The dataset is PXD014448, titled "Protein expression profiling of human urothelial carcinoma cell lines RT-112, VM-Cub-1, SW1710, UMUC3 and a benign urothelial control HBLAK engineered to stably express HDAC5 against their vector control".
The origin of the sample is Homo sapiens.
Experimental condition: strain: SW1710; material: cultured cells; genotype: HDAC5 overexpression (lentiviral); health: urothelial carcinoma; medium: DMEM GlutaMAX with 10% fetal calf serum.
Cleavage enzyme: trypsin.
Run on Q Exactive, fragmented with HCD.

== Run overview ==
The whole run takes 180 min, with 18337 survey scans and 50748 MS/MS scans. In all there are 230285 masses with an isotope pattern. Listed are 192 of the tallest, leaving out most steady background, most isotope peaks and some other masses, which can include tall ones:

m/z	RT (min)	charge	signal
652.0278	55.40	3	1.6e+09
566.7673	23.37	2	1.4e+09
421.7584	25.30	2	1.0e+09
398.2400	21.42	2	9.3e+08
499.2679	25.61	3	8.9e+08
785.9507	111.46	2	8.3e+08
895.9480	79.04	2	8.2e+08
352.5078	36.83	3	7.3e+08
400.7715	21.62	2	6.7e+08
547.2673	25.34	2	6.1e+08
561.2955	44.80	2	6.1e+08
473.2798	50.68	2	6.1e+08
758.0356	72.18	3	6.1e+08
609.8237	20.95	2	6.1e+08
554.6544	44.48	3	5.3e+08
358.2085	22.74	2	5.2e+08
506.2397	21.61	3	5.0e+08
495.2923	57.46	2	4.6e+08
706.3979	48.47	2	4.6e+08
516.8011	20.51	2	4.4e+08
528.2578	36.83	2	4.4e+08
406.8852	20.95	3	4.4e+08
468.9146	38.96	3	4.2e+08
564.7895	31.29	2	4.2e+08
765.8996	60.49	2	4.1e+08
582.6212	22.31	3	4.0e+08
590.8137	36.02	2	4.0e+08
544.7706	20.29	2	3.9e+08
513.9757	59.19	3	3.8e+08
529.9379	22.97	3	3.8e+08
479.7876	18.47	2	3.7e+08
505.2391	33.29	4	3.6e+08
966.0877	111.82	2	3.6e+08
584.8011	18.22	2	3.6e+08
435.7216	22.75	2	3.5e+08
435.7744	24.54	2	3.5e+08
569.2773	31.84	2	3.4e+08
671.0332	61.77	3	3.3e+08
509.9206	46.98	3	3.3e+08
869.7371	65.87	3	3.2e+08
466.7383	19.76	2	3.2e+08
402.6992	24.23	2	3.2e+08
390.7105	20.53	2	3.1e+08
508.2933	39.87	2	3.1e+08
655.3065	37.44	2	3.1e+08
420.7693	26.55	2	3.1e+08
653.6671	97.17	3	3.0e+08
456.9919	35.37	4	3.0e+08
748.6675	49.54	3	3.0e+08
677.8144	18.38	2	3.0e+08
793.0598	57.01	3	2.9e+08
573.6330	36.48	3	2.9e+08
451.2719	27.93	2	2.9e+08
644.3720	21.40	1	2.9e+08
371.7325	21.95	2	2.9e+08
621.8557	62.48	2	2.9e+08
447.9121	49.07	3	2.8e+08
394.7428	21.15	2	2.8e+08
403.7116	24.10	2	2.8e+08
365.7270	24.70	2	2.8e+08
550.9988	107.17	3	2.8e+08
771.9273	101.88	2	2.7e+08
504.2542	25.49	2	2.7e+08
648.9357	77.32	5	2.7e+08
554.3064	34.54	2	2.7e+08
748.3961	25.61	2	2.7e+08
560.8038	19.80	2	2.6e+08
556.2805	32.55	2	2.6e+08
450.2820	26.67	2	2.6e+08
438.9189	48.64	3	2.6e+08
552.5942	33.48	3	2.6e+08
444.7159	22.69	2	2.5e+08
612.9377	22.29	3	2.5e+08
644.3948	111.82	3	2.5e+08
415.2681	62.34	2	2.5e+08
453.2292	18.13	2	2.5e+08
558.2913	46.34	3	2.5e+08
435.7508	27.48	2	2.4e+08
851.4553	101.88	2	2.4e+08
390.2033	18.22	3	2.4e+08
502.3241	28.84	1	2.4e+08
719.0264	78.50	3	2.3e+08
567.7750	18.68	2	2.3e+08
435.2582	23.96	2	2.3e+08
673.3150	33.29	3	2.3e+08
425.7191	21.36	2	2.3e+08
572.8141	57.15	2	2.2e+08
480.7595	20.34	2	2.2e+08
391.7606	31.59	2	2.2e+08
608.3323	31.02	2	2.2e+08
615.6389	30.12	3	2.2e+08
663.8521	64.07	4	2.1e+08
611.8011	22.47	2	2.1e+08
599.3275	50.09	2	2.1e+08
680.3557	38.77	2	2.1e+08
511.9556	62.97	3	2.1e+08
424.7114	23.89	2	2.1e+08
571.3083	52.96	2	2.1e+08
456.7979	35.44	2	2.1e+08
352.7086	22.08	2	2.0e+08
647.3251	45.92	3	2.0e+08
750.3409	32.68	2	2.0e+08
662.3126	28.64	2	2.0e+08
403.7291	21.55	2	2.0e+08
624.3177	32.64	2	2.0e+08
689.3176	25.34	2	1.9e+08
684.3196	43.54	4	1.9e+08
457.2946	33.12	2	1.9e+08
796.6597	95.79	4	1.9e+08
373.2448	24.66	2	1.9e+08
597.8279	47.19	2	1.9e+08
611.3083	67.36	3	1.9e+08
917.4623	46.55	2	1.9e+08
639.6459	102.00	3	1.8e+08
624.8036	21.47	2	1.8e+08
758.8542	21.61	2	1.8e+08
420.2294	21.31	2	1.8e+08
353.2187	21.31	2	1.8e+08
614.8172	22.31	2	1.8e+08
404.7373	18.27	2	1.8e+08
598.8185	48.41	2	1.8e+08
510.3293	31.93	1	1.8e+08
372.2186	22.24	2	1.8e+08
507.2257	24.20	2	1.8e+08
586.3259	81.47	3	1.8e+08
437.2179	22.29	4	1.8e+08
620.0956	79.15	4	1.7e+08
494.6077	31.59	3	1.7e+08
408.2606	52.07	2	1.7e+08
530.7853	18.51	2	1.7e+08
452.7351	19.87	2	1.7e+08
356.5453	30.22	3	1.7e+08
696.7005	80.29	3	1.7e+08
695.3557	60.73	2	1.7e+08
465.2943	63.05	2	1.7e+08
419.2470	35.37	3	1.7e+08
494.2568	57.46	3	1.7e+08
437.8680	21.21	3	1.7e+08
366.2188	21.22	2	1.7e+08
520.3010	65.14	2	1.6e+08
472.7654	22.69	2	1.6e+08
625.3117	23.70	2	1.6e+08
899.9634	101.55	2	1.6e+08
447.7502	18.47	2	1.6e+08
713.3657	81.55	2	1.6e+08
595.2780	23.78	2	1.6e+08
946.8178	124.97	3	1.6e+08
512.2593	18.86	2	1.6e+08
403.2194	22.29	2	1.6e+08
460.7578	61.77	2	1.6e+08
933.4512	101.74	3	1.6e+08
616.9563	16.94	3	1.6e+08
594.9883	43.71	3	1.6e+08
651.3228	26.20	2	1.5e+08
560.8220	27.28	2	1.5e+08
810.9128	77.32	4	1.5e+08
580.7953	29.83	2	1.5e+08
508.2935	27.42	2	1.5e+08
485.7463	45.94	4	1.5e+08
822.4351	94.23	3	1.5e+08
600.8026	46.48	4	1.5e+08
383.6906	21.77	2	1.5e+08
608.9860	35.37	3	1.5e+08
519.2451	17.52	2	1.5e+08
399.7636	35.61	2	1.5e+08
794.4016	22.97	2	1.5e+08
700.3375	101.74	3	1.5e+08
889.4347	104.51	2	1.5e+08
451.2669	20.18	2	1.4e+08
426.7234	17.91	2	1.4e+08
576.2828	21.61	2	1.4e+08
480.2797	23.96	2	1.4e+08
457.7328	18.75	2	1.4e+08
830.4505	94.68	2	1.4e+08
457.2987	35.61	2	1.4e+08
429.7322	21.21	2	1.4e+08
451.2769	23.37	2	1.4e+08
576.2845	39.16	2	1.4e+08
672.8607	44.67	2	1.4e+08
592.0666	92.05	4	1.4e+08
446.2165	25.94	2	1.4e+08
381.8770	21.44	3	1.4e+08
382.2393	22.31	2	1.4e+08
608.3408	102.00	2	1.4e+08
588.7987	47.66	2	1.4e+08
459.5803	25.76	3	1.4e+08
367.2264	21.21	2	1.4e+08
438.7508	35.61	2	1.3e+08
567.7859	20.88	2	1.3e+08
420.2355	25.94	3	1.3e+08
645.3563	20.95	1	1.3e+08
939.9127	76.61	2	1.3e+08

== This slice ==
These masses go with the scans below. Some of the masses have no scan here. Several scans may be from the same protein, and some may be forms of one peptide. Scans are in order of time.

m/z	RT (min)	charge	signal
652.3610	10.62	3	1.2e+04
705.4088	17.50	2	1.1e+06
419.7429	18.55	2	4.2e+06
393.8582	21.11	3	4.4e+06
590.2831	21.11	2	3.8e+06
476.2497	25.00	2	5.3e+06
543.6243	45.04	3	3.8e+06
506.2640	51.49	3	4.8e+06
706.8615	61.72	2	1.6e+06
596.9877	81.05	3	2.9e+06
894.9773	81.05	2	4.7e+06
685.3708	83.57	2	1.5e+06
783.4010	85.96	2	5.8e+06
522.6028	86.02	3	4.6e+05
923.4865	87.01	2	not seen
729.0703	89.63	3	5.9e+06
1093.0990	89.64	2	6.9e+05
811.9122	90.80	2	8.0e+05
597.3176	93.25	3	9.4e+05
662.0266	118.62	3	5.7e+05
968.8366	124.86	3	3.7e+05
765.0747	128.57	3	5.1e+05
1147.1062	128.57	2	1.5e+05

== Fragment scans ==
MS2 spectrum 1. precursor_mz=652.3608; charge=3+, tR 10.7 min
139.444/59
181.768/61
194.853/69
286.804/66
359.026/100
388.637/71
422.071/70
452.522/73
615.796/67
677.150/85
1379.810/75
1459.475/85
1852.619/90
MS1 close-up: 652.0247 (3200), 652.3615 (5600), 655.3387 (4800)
Top candidate: KPAYDGGSKITGYIVEKK picked at isotope +1 0.25
From: Titin (TTN, Q8WZ42), if the peptide is right
Marked peaks: y13 (1379.810)

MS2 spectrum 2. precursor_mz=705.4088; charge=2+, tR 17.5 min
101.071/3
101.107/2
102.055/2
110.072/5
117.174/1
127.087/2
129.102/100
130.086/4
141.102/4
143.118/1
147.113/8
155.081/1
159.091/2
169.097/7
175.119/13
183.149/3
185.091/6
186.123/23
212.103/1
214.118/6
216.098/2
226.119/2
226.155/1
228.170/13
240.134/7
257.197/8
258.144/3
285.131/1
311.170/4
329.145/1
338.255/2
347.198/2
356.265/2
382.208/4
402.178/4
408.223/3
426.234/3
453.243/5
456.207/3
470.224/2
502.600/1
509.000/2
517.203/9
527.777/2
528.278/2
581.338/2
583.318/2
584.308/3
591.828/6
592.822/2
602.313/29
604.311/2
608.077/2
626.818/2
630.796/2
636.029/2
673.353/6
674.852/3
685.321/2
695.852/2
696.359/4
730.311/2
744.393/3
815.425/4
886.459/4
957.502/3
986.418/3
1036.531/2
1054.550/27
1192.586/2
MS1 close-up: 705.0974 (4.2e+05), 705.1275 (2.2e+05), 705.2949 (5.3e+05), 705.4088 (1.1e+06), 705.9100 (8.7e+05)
Top candidate: unidentified

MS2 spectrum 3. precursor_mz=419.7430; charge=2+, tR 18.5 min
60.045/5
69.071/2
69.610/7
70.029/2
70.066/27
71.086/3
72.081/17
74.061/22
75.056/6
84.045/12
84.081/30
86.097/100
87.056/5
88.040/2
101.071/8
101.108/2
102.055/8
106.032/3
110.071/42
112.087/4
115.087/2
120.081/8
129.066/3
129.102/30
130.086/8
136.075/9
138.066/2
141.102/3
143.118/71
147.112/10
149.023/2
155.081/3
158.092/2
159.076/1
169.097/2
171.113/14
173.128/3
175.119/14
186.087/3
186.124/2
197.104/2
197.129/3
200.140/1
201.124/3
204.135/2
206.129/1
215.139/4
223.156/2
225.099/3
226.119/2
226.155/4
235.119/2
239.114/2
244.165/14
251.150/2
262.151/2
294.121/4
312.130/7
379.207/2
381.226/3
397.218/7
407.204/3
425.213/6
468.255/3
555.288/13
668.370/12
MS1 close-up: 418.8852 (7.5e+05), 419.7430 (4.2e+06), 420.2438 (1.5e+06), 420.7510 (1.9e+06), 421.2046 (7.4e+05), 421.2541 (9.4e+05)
Top candidate: GILSSHPK 0.99
From: OCIA domain-containing protein 1 (OCIAD1, Q9NX40)
Marked peaks: y1 (147.112), y2 (244.165), y3 (381.226), y4 (468.255), y5 (555.288), y6 (668.370), b2 (171.113), y1-H2O (129.102), y1-NH3 (130.086), y2-H2O (226.155), y4-NH3²⁺ (226.119), a2 (143.118), int(LS-CO) (173.128), int(SH-CO) (197.104), int(LS) (201.124), int(SH) (225.099), int(HP) (235.119), int(SSH-H2O) (294.121), int(SSH) (312.130), int(LSSH) (425.213), imm(S) (60.045), imm(P) (70.066), imm(K-NH3) (84.081), imm(L/I) (86.097), imm(K) (101.108), imm(H) (110.071)

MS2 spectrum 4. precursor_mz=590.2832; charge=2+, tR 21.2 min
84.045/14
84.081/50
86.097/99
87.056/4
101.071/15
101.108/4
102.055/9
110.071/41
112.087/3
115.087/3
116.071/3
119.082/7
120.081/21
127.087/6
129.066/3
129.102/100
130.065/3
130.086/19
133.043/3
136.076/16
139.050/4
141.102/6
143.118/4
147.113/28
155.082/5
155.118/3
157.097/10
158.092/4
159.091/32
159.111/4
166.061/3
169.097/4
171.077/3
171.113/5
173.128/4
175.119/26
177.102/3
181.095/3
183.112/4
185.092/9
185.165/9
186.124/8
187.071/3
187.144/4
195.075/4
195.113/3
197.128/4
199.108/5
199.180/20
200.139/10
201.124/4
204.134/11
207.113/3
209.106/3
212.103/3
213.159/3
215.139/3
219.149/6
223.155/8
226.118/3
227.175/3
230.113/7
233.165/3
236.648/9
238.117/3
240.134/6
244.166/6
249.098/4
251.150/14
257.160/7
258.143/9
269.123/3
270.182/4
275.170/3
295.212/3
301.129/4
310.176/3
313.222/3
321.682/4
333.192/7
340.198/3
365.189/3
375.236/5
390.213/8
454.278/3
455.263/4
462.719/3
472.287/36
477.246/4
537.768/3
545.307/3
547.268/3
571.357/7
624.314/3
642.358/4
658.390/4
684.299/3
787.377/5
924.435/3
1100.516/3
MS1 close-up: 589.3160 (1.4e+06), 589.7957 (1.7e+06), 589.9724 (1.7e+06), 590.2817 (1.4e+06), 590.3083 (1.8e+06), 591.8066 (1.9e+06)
Top candidate: SPAHYAGYWK 0.99
From: Enoyl-CoA delta isomerase 1, mitochondrial (ECI1, P42126)
Marked peaks: y1 (147.113), y2 (333.192), y5 (624.314), y6 (787.377), y7 (924.435), y7²⁺ (462.719), b2 (185.092), y1-H2O (129.102), y1-NH3 (130.086), b3-H2O (238.117), a2 (157.097), imm(K-NH3) (84.081), imm(K) (101.108), imm(H) (110.071), imm(Y) (136.076), imm(W) (159.091)

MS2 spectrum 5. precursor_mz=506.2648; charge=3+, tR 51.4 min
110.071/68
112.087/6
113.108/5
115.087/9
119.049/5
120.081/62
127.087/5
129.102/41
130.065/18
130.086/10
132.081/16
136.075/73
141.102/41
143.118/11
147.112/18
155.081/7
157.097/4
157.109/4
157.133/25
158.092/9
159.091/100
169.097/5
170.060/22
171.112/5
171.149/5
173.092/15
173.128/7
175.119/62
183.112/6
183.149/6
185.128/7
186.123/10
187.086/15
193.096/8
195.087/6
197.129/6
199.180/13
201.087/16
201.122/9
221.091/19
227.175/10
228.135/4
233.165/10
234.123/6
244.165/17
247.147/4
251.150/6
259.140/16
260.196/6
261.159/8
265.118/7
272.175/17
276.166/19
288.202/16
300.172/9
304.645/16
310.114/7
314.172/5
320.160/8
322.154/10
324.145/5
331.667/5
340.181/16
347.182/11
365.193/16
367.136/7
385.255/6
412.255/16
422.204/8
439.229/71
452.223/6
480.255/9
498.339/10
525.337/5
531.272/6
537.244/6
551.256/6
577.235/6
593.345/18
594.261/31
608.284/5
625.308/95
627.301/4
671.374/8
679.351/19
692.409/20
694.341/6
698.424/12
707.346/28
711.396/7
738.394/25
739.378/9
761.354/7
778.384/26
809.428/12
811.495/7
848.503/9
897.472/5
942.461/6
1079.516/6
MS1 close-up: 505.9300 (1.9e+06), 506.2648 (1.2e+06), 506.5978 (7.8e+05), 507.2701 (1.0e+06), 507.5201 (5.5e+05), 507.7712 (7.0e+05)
Top candidate: NLHGDGIALWYTR picked at isotope +1 0.90
From: Vesicular integral-membrane protein VIP36 (LMAN2, Q12907)
Marked peaks: y1 (175.119), y2 (276.166), y3 (439.229), y4 (625.308), y5 (738.394), y6 (809.428), b2 (228.135), b3 (365.193), b5 (537.244), b6 (594.261), b7 (707.346), b8 (778.384), y1-H2O (157.109), y1-NH3 (158.092), y2-NH3 (259.140), y3-NH3 (422.204), y4-NH3 (608.284), y4-NH3²⁺ (304.645), b3-H2O (347.182), b6-NH3 (577.235), b8-NH3 (761.354), a7 (679.351), int(GI-CO) (143.118), int(IA-CO) (157.133), int(GI) (171.112), int(IA) (185.128), int(HG) (195.087), int(LH) (251.150), int(YT) (265.118), int(LW-CO) (272.175), int(LW) (300.172), int(HGD) (310.114), int(HGDG) (367.136), imm(H) (110.071), imm(R-NH3) (112.087), imm(Y) (136.075), imm(W) (159.091)

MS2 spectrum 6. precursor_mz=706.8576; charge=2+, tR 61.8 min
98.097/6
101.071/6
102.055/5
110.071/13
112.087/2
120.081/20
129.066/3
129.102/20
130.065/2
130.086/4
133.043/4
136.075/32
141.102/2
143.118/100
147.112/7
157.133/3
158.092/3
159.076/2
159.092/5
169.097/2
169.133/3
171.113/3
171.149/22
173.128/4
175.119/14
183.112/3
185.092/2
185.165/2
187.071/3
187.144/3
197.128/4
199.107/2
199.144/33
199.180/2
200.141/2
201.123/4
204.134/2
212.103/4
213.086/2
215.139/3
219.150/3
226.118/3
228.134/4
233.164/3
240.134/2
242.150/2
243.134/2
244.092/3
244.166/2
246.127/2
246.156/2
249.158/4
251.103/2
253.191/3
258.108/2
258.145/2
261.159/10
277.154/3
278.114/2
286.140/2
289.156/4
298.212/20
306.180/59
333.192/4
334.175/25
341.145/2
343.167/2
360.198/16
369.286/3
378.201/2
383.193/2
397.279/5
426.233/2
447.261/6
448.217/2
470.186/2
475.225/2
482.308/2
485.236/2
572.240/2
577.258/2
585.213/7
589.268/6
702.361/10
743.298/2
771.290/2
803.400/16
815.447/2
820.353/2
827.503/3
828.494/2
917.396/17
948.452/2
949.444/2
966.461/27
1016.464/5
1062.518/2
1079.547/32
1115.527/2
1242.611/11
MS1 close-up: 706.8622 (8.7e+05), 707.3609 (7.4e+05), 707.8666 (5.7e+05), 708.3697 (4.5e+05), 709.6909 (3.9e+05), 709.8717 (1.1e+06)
Top candidate: (+57.02)-IYLYTLNDNAR 0.85
From: Fibronectin (FN1, P02751)
Marked peaks: y1 (175.119), y2 (246.156), y3 (360.198), y4 (475.225), y5 (589.268), y7 (803.400), y8 (966.461), y9 (1079.547), y10 (1242.611), b1 (171.113), b2 (334.175), b3 (447.261), y1-NH3 (158.092), y5-NH3 (572.240), y8-H2O (948.452), y8-NH3 (949.444), y9-NH3 (1062.518), a1 (143.118), a2 (306.180), int(TL-CO) (187.144), int(TL-H2O) (197.128), int(TL) (215.139), int(LN) (228.134), int(YL-CO) (249.158), int(YL) (277.154), int(LYT) (378.201), imm(R-NH3) (112.087), imm(Y) (136.075)

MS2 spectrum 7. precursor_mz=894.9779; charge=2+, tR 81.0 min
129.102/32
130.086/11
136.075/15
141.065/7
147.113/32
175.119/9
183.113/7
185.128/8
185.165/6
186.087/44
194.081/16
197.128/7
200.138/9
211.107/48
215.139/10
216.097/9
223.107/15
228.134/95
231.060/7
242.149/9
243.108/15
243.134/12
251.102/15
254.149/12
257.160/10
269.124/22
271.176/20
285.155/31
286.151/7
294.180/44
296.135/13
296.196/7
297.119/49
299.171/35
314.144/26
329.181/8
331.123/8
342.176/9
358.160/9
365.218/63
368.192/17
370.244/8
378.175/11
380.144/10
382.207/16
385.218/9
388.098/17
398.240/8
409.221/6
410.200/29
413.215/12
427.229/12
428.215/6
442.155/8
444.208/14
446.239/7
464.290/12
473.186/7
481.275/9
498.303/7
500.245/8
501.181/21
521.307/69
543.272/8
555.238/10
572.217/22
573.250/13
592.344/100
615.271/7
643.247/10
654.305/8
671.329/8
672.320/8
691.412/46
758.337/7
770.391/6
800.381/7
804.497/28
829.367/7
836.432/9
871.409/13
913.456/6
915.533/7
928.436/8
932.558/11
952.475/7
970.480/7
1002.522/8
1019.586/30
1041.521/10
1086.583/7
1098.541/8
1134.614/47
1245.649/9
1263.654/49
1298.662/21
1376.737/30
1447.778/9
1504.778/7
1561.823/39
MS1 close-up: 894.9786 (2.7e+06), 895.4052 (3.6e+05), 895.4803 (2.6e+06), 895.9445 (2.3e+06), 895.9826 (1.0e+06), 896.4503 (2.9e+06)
Top candidate: VQGGALEDSQLVAGVAFK 0.99
From: T-complex protein 1 subunit eta (CCT7, Q99832)
Marked peaks: y1 (147.113), y2 (294.180), y3 (365.218), y4 (464.290), y5 (521.307), y6 (592.344), y7 (691.412), y8 (804.497), y9 (932.558), y10 (1019.586), y11 (1134.614), y12 (1263.654), y13 (1376.737), y14 (1447.778), y16 (1561.823), b2 (228.134), b3 (285.155), b4 (342.176), b5 (413.215), b11 (1098.541), y1-H2O (129.102), y1-NH3 (130.086), y9-NH3 (915.533), y12-H2O (1245.649), y17-H2O²⁺ (836.432), b2-NH3 (211.107), a2 (200.138), a3 (257.160), a5 (385.218), int(AL) (185.128), int(QG) (186.087), int(LE-CO) (215.139), int(SQ) (216.097), int(QL) (242.149), int(QGG) (243.108), int(LE) (243.134), int(GGAL) (299.171), int(QGGA) (314.144), int(SQL) (329.181), int(DSQ) (331.123), int(LED) (358.160), int(DSQL) (444.208)

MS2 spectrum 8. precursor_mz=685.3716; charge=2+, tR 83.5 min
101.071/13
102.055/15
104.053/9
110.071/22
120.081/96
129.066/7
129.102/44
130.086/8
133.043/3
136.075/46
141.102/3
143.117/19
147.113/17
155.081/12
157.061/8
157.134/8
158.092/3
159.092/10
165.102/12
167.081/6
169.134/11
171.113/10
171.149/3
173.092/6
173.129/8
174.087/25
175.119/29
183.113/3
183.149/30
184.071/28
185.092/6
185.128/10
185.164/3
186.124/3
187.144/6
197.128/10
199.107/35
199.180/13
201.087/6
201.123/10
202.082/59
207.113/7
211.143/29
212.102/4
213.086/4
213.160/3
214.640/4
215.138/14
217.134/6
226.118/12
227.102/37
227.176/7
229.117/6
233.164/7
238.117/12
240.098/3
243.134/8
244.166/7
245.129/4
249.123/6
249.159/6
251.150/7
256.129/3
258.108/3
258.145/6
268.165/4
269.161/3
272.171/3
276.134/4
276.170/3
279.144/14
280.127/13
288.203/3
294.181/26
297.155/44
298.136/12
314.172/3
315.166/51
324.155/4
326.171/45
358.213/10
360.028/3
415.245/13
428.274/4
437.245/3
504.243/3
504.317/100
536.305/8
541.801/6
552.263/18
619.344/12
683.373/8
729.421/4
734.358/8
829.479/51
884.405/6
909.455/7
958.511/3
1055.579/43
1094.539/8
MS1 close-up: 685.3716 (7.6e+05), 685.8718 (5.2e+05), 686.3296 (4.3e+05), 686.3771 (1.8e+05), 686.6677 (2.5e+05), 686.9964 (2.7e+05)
Top candidate: NSIPEPIDPLFK 0.99
From: E3 SUMO-protein ligase RanBP2 (RANBP2, P49792) (or a close relative)
Marked peaks: y1 (147.113), y2 (294.181), y4 (504.317), y5 (619.344), y7 (829.479), y7²⁺ (415.245), y9 (1055.579), b2 (202.082), b3 (315.166), y1-H2O (129.102), y1-NH3 (130.086), y2-H2O (276.170), b2-H2O (184.071), b3-H2O (297.155), b3-NH3 (298.136), a2 (174.087), int(SI-CO) (173.129), int(SI-H2O) (183.113), int(IP-CO) (183.149), int(DP-CO) (185.092), int(PE-CO) (199.107), int(SI) (201.123), int(IP) (211.143), int(DP) (213.086), int(PE) (227.102), int(ID) (229.117), int(PEP) (324.155), int(PID) (326.171), int(PLF) (358.213), int(PIDPL) (536.305), int(PEPID) (552.263), int(PIDPLF) (683.373), imm(E) (102.055), imm(F) (120.081)

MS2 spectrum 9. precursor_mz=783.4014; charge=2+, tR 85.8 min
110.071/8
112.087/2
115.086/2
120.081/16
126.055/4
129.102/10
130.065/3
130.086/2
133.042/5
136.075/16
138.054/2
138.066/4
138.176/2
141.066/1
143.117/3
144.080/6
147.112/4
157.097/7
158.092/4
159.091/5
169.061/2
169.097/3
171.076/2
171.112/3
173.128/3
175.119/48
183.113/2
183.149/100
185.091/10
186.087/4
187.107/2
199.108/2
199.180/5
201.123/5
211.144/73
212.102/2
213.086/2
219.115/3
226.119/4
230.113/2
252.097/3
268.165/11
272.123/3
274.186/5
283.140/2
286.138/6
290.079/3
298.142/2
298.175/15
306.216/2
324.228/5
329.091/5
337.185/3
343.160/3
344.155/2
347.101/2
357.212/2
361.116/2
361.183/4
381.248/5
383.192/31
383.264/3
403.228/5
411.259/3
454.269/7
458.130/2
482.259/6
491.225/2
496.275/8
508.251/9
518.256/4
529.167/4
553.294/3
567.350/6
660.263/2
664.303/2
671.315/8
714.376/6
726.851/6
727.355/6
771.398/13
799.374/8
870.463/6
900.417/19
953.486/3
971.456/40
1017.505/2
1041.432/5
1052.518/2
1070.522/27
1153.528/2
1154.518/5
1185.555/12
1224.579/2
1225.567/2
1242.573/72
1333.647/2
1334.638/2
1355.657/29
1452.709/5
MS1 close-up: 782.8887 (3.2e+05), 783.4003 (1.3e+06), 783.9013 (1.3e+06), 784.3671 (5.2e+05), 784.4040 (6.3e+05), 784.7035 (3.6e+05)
Top candidate: LPIGDVATQYFADR 0.99
From: T-complex protein 1 subunit eta (CCT7, Q99832)
Marked peaks: y1 (175.119), y3 (361.183), y4 (508.251), y5 (671.315), y6 (799.374), y7 (900.417), y8 (971.456), y9 (1070.522), y10 (1185.555), y11 (1242.573), y12 (1355.657), y13 (1452.709), y13²⁺ (726.851), b2 (211.144), b3 (324.228), b4 (381.248), b5 (496.275), y1-NH3 (158.092), y3-NH3 (344.155), y4-NH3 (491.225), y9-H2O (1052.518), b3-H2O (306.216), a2 (183.149), int(IG-CO) (143.117), int(IG) (171.112), int(TQ-H2O) (212.102), int(TQ) (230.113), int(PIG) (268.165), int(GDV) (272.123), int(IGD) (286.138), int(GDVA) (343.160), int(PIGD) (383.192), int(PIGDV) (482.259), int(PIGDVA) (553.294), imm(R-NH3) (112.087), imm(F) (120.081), imm(Y) (136.075), y13²⁺ 13C (727.355)

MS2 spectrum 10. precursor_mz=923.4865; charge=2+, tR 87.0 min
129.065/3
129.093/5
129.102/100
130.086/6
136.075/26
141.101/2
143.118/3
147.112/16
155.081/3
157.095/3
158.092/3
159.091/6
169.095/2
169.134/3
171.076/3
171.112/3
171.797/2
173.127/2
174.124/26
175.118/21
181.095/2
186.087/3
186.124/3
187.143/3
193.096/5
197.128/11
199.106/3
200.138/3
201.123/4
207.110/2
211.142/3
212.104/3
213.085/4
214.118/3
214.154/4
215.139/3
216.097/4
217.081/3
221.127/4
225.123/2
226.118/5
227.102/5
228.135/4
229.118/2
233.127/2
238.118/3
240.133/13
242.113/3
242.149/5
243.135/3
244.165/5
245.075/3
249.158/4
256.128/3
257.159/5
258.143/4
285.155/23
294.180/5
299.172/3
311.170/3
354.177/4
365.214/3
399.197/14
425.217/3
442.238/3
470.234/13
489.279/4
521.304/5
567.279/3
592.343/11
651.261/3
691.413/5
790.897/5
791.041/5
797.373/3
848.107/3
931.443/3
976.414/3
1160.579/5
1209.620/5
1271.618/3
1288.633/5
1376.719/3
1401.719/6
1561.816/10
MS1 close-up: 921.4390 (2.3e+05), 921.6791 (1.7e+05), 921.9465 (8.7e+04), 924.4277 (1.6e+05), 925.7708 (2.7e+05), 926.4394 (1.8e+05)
Compared with scan 7, the neutral mass is about 57.02 Da heavier. Recurring here: scan 7's y1, y2, y3, y5, y6, y7 and y16. Shifted by that mass: that scan's b2 to 285.155, b4 to 399.197, b5 to 470.234.
Top candidate: (+57.02)-VQGGALEDSQLVAGVAFK 0.75
From: T-complex protein 1 subunit eta (CCT7, Q99832), if the peptide is right
Marked peaks: y1 (147.112), y2 (294.180), y3 (365.214), y5 (521.304), y6 (592.343), y7 (691.413), y16 (1561.816), b1 (157.095), b2 (285.155), b4 (399.197), b5 (470.234), y1-NH3 (130.086), a1 (129.102), a2 (257.159), a5 (442.238), int(GA) (129.065), int(VA-CO) (143.118), int(QG-CO) (158.092), int(VA) (171.112), int(QG) (186.087), int(QL-CO) (214.154), int(LE-CO) (215.139), int(SQ) (216.097), int(ED-CO) (217.081), int(LE-H2O) (225.123), int(VAG) (228.135), int(QL) (242.149), int(LE) (243.135), int(ED) (245.075), int(GGAL) (299.172)

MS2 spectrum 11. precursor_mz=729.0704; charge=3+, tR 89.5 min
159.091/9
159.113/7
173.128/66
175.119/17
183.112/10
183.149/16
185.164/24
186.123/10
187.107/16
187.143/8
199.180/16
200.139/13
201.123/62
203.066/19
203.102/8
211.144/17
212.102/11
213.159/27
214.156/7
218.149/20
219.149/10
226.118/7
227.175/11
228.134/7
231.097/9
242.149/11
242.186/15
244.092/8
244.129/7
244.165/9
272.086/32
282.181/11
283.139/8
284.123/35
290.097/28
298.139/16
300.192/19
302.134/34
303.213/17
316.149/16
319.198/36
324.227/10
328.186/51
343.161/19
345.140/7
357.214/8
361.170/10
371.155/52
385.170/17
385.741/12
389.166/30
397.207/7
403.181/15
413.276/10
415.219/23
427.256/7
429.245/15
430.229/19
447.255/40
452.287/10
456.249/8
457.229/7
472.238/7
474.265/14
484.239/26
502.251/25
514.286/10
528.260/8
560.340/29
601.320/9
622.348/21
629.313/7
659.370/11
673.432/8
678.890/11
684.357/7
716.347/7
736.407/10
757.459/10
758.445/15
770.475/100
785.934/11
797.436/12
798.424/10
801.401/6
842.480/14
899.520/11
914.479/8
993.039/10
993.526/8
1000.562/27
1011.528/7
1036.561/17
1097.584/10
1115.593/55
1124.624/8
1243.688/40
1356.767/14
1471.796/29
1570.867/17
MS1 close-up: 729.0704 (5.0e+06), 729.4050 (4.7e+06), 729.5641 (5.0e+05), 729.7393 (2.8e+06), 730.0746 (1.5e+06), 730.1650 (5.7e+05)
Top candidate: ISDSVLVDIKDTEPLIQTAK 0.99
From: T-complex protein 1 subunit epsilon (CCT5, P48643)
Marked peaks: y2 (218.149), y3 (319.198), y4 (447.255), y5 (560.340), y7 (770.475), y7²⁺ (385.741), y8 (899.520), y9 (1000.562), y10 (1115.593), y11 (1243.688), y11²⁺ (622.348), y12 (1356.767), y12²⁺ (678.890), y13 (1471.796), y13²⁺ (736.407), y14 (1570.867), y14²⁺ (785.934), y15²⁺ (842.480), y18²⁺ (993.039), y19²⁺ (1036.561), b2 (201.123), b3 (316.149), b4 (403.181), b5 (502.251), y2-H2O (200.139), y4-H2O (429.245), y4-NH3 (430.229), y10-H2O (1097.584), b2-H2O (183.112), b3-H2O (298.139), b4-H2O (385.170), b5-H2O (484.239), b19-NH3²⁺ (1011.528), a2 (173.128), int(SV-CO) (159.113), int(PL-CO) (183.149), int(VL-CO) (185.164), int(SV) (187.107), int(LI-CO) (199.180), int(SD) (203.066), int(TE-CO) (203.102), int(PL) (211.144), int(VL) (213.159), int(IQ-CO) (214.156), int(LI) (227.175), int(TE) (231.097), int(IQ) (242.149), int(IK) (242.186), int(KD) (244.129), int(SDS-H2O) (272.086), int(SVL-H2O) (282.181), int(DSV-H2O) (284.123), int(SDS) (290.097), int(SVL) (300.192), int(DSV) (302.134), int(PLI) (324.227), int(LVD) (328.186), int(DIK) (357.214), int(SDSV) (389.166), int(DSVL) (415.219), int(VLVD) (427.256), int(PLIQ) (452.287), int(DIKD) (472.238)

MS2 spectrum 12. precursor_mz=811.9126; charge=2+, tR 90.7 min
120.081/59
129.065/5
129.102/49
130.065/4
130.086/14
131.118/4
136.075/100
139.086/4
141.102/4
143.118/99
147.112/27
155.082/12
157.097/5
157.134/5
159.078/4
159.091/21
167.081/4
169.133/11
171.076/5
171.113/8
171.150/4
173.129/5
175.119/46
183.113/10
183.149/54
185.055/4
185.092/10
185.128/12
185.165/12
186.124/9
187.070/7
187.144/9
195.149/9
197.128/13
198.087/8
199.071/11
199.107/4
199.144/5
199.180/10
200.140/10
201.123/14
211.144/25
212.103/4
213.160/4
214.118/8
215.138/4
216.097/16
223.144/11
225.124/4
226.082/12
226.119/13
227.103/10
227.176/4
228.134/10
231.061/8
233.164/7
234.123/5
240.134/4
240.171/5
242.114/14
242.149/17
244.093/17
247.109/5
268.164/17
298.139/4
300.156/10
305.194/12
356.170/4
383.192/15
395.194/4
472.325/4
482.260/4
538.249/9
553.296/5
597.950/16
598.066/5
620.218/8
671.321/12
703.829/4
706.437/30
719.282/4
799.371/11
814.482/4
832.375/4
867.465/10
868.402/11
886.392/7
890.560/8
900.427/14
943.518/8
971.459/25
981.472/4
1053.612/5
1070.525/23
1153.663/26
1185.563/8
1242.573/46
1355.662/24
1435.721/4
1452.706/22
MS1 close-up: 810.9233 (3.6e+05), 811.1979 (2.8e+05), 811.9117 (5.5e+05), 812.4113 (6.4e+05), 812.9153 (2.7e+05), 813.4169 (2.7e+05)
Compared with scan 9, the neutral mass is about 57.02 Da heavier. Recurring here: that scan's y6, y7, y8, y9, y10, y11, y12 and y13. Shifted by that mass: that scan's b2 to 268.164, b5 to 553.296.
Top candidate: (+57.02)-LPIGDVATQYFADR 0.85
From: T-complex protein 1 subunit eta (CCT7, Q99832)
Marked peaks: y1 (175.119), y5 (671.321), y6 (799.371), y7 (900.427), y8 (971.459), y9 (1070.525), y10 (1185.563), y11 (1242.573), y12 (1355.662), y13 (1452.706), b1 (171.113), b2 (268.164), b5 (553.296), a1 (143.118), a2 (240.171), int(PIGD) (383.192), int(PIGDV) (482.260), imm(F) (120.081), imm(Y) (136.075)

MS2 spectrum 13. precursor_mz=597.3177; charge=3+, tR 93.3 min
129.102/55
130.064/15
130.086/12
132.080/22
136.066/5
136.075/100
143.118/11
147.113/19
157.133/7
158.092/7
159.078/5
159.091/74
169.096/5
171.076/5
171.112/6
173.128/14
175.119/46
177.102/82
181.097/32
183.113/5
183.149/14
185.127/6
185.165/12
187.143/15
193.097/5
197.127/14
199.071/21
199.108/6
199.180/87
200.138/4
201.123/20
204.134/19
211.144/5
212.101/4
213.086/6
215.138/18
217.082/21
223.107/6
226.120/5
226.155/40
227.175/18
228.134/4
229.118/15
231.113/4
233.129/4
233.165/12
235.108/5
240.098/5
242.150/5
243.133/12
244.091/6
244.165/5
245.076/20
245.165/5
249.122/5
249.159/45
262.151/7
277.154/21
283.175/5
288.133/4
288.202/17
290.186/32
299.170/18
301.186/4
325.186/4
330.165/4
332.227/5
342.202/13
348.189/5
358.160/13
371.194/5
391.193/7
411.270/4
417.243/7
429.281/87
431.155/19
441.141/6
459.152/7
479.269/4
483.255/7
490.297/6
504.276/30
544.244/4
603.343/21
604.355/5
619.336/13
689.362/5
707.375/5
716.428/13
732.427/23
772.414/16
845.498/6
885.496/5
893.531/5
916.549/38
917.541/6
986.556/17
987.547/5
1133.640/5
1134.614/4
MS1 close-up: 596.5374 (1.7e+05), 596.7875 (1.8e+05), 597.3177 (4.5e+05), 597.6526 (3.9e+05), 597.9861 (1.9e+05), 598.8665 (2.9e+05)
Top candidate: LLDEWFTLDEVPKGK 0.99
From: Extended synaptotagmin-2 (ESYT2, A0FGR8)
Marked peaks: y1 (147.113), y2 (204.134), y3 (332.227), y4 (429.281), y7 (772.414), y8 (885.496), y9 (986.556), b2 (227.175), b3 (342.202), y1-H2O (129.102), y1-NH3 (130.086), y4-H2O (411.270), a2 (199.180), int(PKG) (283.175), int(TLD) (330.165), int(LDE) (358.160), int(DEW) (431.155), imm(W) (159.091)

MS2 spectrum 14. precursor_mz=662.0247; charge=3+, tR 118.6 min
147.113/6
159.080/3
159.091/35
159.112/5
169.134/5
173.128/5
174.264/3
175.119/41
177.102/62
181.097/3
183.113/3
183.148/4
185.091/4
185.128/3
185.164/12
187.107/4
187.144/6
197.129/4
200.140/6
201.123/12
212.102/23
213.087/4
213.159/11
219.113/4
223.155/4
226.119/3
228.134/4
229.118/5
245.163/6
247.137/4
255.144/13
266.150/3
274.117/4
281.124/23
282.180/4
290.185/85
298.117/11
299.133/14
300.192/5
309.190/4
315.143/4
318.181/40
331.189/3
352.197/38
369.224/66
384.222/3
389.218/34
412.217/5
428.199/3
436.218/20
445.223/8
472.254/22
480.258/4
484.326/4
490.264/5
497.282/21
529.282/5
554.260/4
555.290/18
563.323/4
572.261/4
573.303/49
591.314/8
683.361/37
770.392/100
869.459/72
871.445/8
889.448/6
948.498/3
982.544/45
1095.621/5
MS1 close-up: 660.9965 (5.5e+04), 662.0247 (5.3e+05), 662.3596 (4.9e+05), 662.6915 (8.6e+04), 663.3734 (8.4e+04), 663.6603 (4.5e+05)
Top candidate: (+57.02)-FLATTPNSLLVSWQPPR 0.75
From: Fibronectin (FN1, P02751), if the peptide is right
Marked peaks: y1 (175.119), y3 (369.224), y4 (497.282), y5 (683.361), y6 (770.392), y7 (869.459), y8 (982.544), y9 (1095.621), b2 (318.181), b3 (389.218), b4 (490.264), b5 (591.314), b8 (889.448), y2-NH3 (255.144), y3-NH3 (352.197), y4-NH3 (480.258), b4-H2O (472.254), b5-H2O (573.303), a1 (177.102), a2 (290.185), int(VS-CO) (159.112), int(SL-CO) (173.128), int(SL-H2O) (183.113), int(LA) (185.128), int(LV-CO) (185.164), int(VS) (187.107), int(SL) (201.123), int(PN) (212.102), int(LV) (213.159), int(QP) (226.119), int(SW) (274.117), int(PNS-H2O) (281.124), int(LVS-H2O) (282.180), int(PNS) (299.133), int(LVS) (300.192), int(WQ) (315.143), int(PNSL) (412.217), imm(W) (159.091)

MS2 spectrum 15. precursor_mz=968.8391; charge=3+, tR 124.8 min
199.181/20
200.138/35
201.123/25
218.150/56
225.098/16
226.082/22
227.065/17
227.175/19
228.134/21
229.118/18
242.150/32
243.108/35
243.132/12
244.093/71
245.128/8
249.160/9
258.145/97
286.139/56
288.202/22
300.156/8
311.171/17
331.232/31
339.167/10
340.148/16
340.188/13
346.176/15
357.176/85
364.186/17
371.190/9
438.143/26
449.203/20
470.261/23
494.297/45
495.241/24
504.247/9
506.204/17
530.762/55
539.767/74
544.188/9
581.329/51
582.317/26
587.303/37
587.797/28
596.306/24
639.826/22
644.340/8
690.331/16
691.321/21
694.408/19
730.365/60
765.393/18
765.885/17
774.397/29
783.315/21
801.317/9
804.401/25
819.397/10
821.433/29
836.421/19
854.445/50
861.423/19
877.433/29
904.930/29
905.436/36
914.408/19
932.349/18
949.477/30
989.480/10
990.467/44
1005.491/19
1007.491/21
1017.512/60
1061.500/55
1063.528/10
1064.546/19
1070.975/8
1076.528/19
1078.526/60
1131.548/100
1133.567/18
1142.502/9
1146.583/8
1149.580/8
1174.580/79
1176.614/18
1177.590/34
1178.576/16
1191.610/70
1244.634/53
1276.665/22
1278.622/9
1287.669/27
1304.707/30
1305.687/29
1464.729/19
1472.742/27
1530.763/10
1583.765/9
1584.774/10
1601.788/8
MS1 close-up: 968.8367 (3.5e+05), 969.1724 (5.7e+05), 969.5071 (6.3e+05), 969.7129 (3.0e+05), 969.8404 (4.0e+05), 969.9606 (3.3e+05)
Top candidate: QNIQSHLGEALIQDLINYC(+57.02)LSYIAK 0.99
From: Phosphomannomutase 2 (PMM2, O15305)
Marked peaks: y2 (218.150), y3 (331.232), y4 (494.297), y5 (581.329), y6 (694.408), y7 (854.445), y8 (1017.512), y9 (1131.548), y10 (1244.634), y12 (1472.742), b2 (243.108), b7 (821.433), b9 (1007.491), b9²⁺ (504.247), b10 (1078.526), b10²⁺ (539.767), b11 (1191.610), b11²⁺ (596.306), b14²⁺ (774.397), y2-H2O (200.138), y2-NH3 (201.123), y13-NH3 (1583.765), b2-H2O (225.098), b2-NH3 (226.082), b3-NH3 (339.167), b6-H2O (690.331), b6-NH3 (691.321), b7-NH3 (804.401), b8-NH3 (861.423), b9-H2O (989.480), b9-NH3 (990.467), b9-H2O²⁺ (495.241), b10-NH3 (1061.500), b10-H2O²⁺ (530.762), b11-NH3 (1174.580), b11-H2O²⁺ (587.303), b11-NH3²⁺ (587.797), b12-NH3 (1287.669), b12-NH3²⁺ (644.340), b14-NH3 (1530.763), b14-H2O²⁺ (765.393), b14-NH3²⁺ (765.885), b22-H2O²⁺ (1278.622), int(LI-CO) (199.181), int(LI) (227.175), int(NI) (228.134), int(DL) (229.118), int(IQ) (242.150), int(QD) (244.093), int(LGE) (300.156), int(LSY-H2O) (346.176), int(IQD) (357.176), int(LSY) (364.186), int(LGEA) (371.190), int(NYC(+57.02)) (438.143), int(LIQD) (470.261), y13-NH3 13C (1584.774)

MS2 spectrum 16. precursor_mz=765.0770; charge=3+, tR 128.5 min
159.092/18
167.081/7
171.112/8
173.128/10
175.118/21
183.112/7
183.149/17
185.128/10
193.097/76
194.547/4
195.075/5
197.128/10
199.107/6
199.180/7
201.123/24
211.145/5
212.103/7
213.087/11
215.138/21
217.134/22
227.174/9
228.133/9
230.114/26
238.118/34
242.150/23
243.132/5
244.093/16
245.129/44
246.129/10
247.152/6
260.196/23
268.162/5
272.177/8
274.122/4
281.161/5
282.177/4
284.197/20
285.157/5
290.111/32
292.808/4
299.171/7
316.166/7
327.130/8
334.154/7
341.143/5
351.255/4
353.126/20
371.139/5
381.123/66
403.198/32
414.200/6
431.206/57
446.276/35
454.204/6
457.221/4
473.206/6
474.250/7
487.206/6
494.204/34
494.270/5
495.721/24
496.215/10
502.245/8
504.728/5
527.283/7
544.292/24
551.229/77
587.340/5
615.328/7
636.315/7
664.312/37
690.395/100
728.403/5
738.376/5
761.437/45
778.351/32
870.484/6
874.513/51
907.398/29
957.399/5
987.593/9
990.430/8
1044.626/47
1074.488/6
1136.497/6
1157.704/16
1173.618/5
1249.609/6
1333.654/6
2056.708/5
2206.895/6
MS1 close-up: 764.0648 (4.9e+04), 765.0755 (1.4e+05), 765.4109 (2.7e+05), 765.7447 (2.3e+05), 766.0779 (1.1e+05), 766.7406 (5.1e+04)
Top candidate: (+57.02)-YC(+57.02)IGLNETQLGIIAPFWLK 0.90
From: Enoyl-CoA delta isomerase 1, mitochondrial (ECI1, P42126)
Marked peaks: y2 (260.196), y3 (446.276), y5 (690.395), y6 (761.437), y7 (874.513), y8 (987.593), y9 (1044.626), y10 (1157.704), b2 (381.123), b3 (494.204), b4 (551.229), b5 (664.312), b6 (778.351), b7 (907.398), b9 (1136.497), b10 (1249.609), b8-H2O (990.430), a1 (193.097), a2 (353.126), a5 (636.315), int(IG) (171.112), int(IA) (185.128), int(II-CO) (199.180), int(TQ-H2O) (212.103), int(PF-CO) (217.134), int(II) (227.174), int(LN) (228.133), int(TQ) (230.114), int(QL) (242.150), int(NE) (244.093), int(PF) (245.129), int(C(+57.02)I-CO) (246.129), int(C(+57.02)I) (274.122), int(IGL) (284.197), int(GLN) (285.157), int(QLG) (299.171), int(APF) (316.166), int(FW) (334.154), int(GLNE) (414.200), int(PFW) (431.206), int(APFW) (502.245), int(PFWL) (544.292), imm(W) (159.092)

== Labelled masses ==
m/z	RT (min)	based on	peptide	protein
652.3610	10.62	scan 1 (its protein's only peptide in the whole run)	KPAYDGGSKITGYIVEKK picked at isotope +1 (only a guess)	TTN, if the peptide is right (rests on one peptide)
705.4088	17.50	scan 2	unassigned	-
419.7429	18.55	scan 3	GILSSHPK	OCIAD1
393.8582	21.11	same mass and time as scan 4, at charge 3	SPAHYAGYWK	ECI1
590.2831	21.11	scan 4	SPAHYAGYWK	ECI1
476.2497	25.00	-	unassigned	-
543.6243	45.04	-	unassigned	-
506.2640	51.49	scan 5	NLHGDGIALWYTR picked at isotope +1	LMAN2
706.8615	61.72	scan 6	(+57.02)-IYLYTLNDNAR	FN1
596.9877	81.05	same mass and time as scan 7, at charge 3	VQGGALEDSQLVAGVAFK	CCT7
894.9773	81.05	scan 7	VQGGALEDSQLVAGVAFK	CCT7
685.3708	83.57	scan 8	NSIPEPIDPLFK	RANBP2 (or a close relative)
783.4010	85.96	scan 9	LPIGDVATQYFADR	CCT7
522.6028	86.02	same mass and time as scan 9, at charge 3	LPIGDVATQYFADR	CCT7
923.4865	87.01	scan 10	(+57.02)-VQGGALEDSQLVAGVAFK (uncertain)	CCT7, if the peptide is right
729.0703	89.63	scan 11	ISDSVLVDIKDTEPLIQTAK	CCT5
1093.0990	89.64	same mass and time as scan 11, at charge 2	ISDSVLVDIKDTEPLIQTAK	CCT5
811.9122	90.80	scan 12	(+57.02)-LPIGDVATQYFADR	CCT7
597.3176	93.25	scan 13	LLDEWFTLDEVPKGK	ESYT2
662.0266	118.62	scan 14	(+57.02)-FLATTPNSLLVSWQPPR (uncertain)	FN1, if the peptide is right
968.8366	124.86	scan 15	QNIQSHLGEALIQDLINYC(+57.02)LSYIAK	PMM2
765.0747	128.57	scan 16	(+57.02)-YC(+57.02)IGLNETQLGIIAPFWLK	ECI1
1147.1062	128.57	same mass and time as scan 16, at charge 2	(+57.02)-YC(+57.02)IGLNETQLGIIAPFWLK	ECI1

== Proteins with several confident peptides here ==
- Scans 4 and 16: 2 peptides of Enoyl-CoA delta isomerase 1, mitochondrial (ECI1, P42126). These scans cover residues 117-126 and 172-190 of its 302 residues.
- Scans 7, 9 and 12: 2 peptides of T-complex protein 1 subunit eta (CCT7, Q99832). These scans cover residues 200-217 and 293-306 of its 543 residues. Scan 10 may belong here too.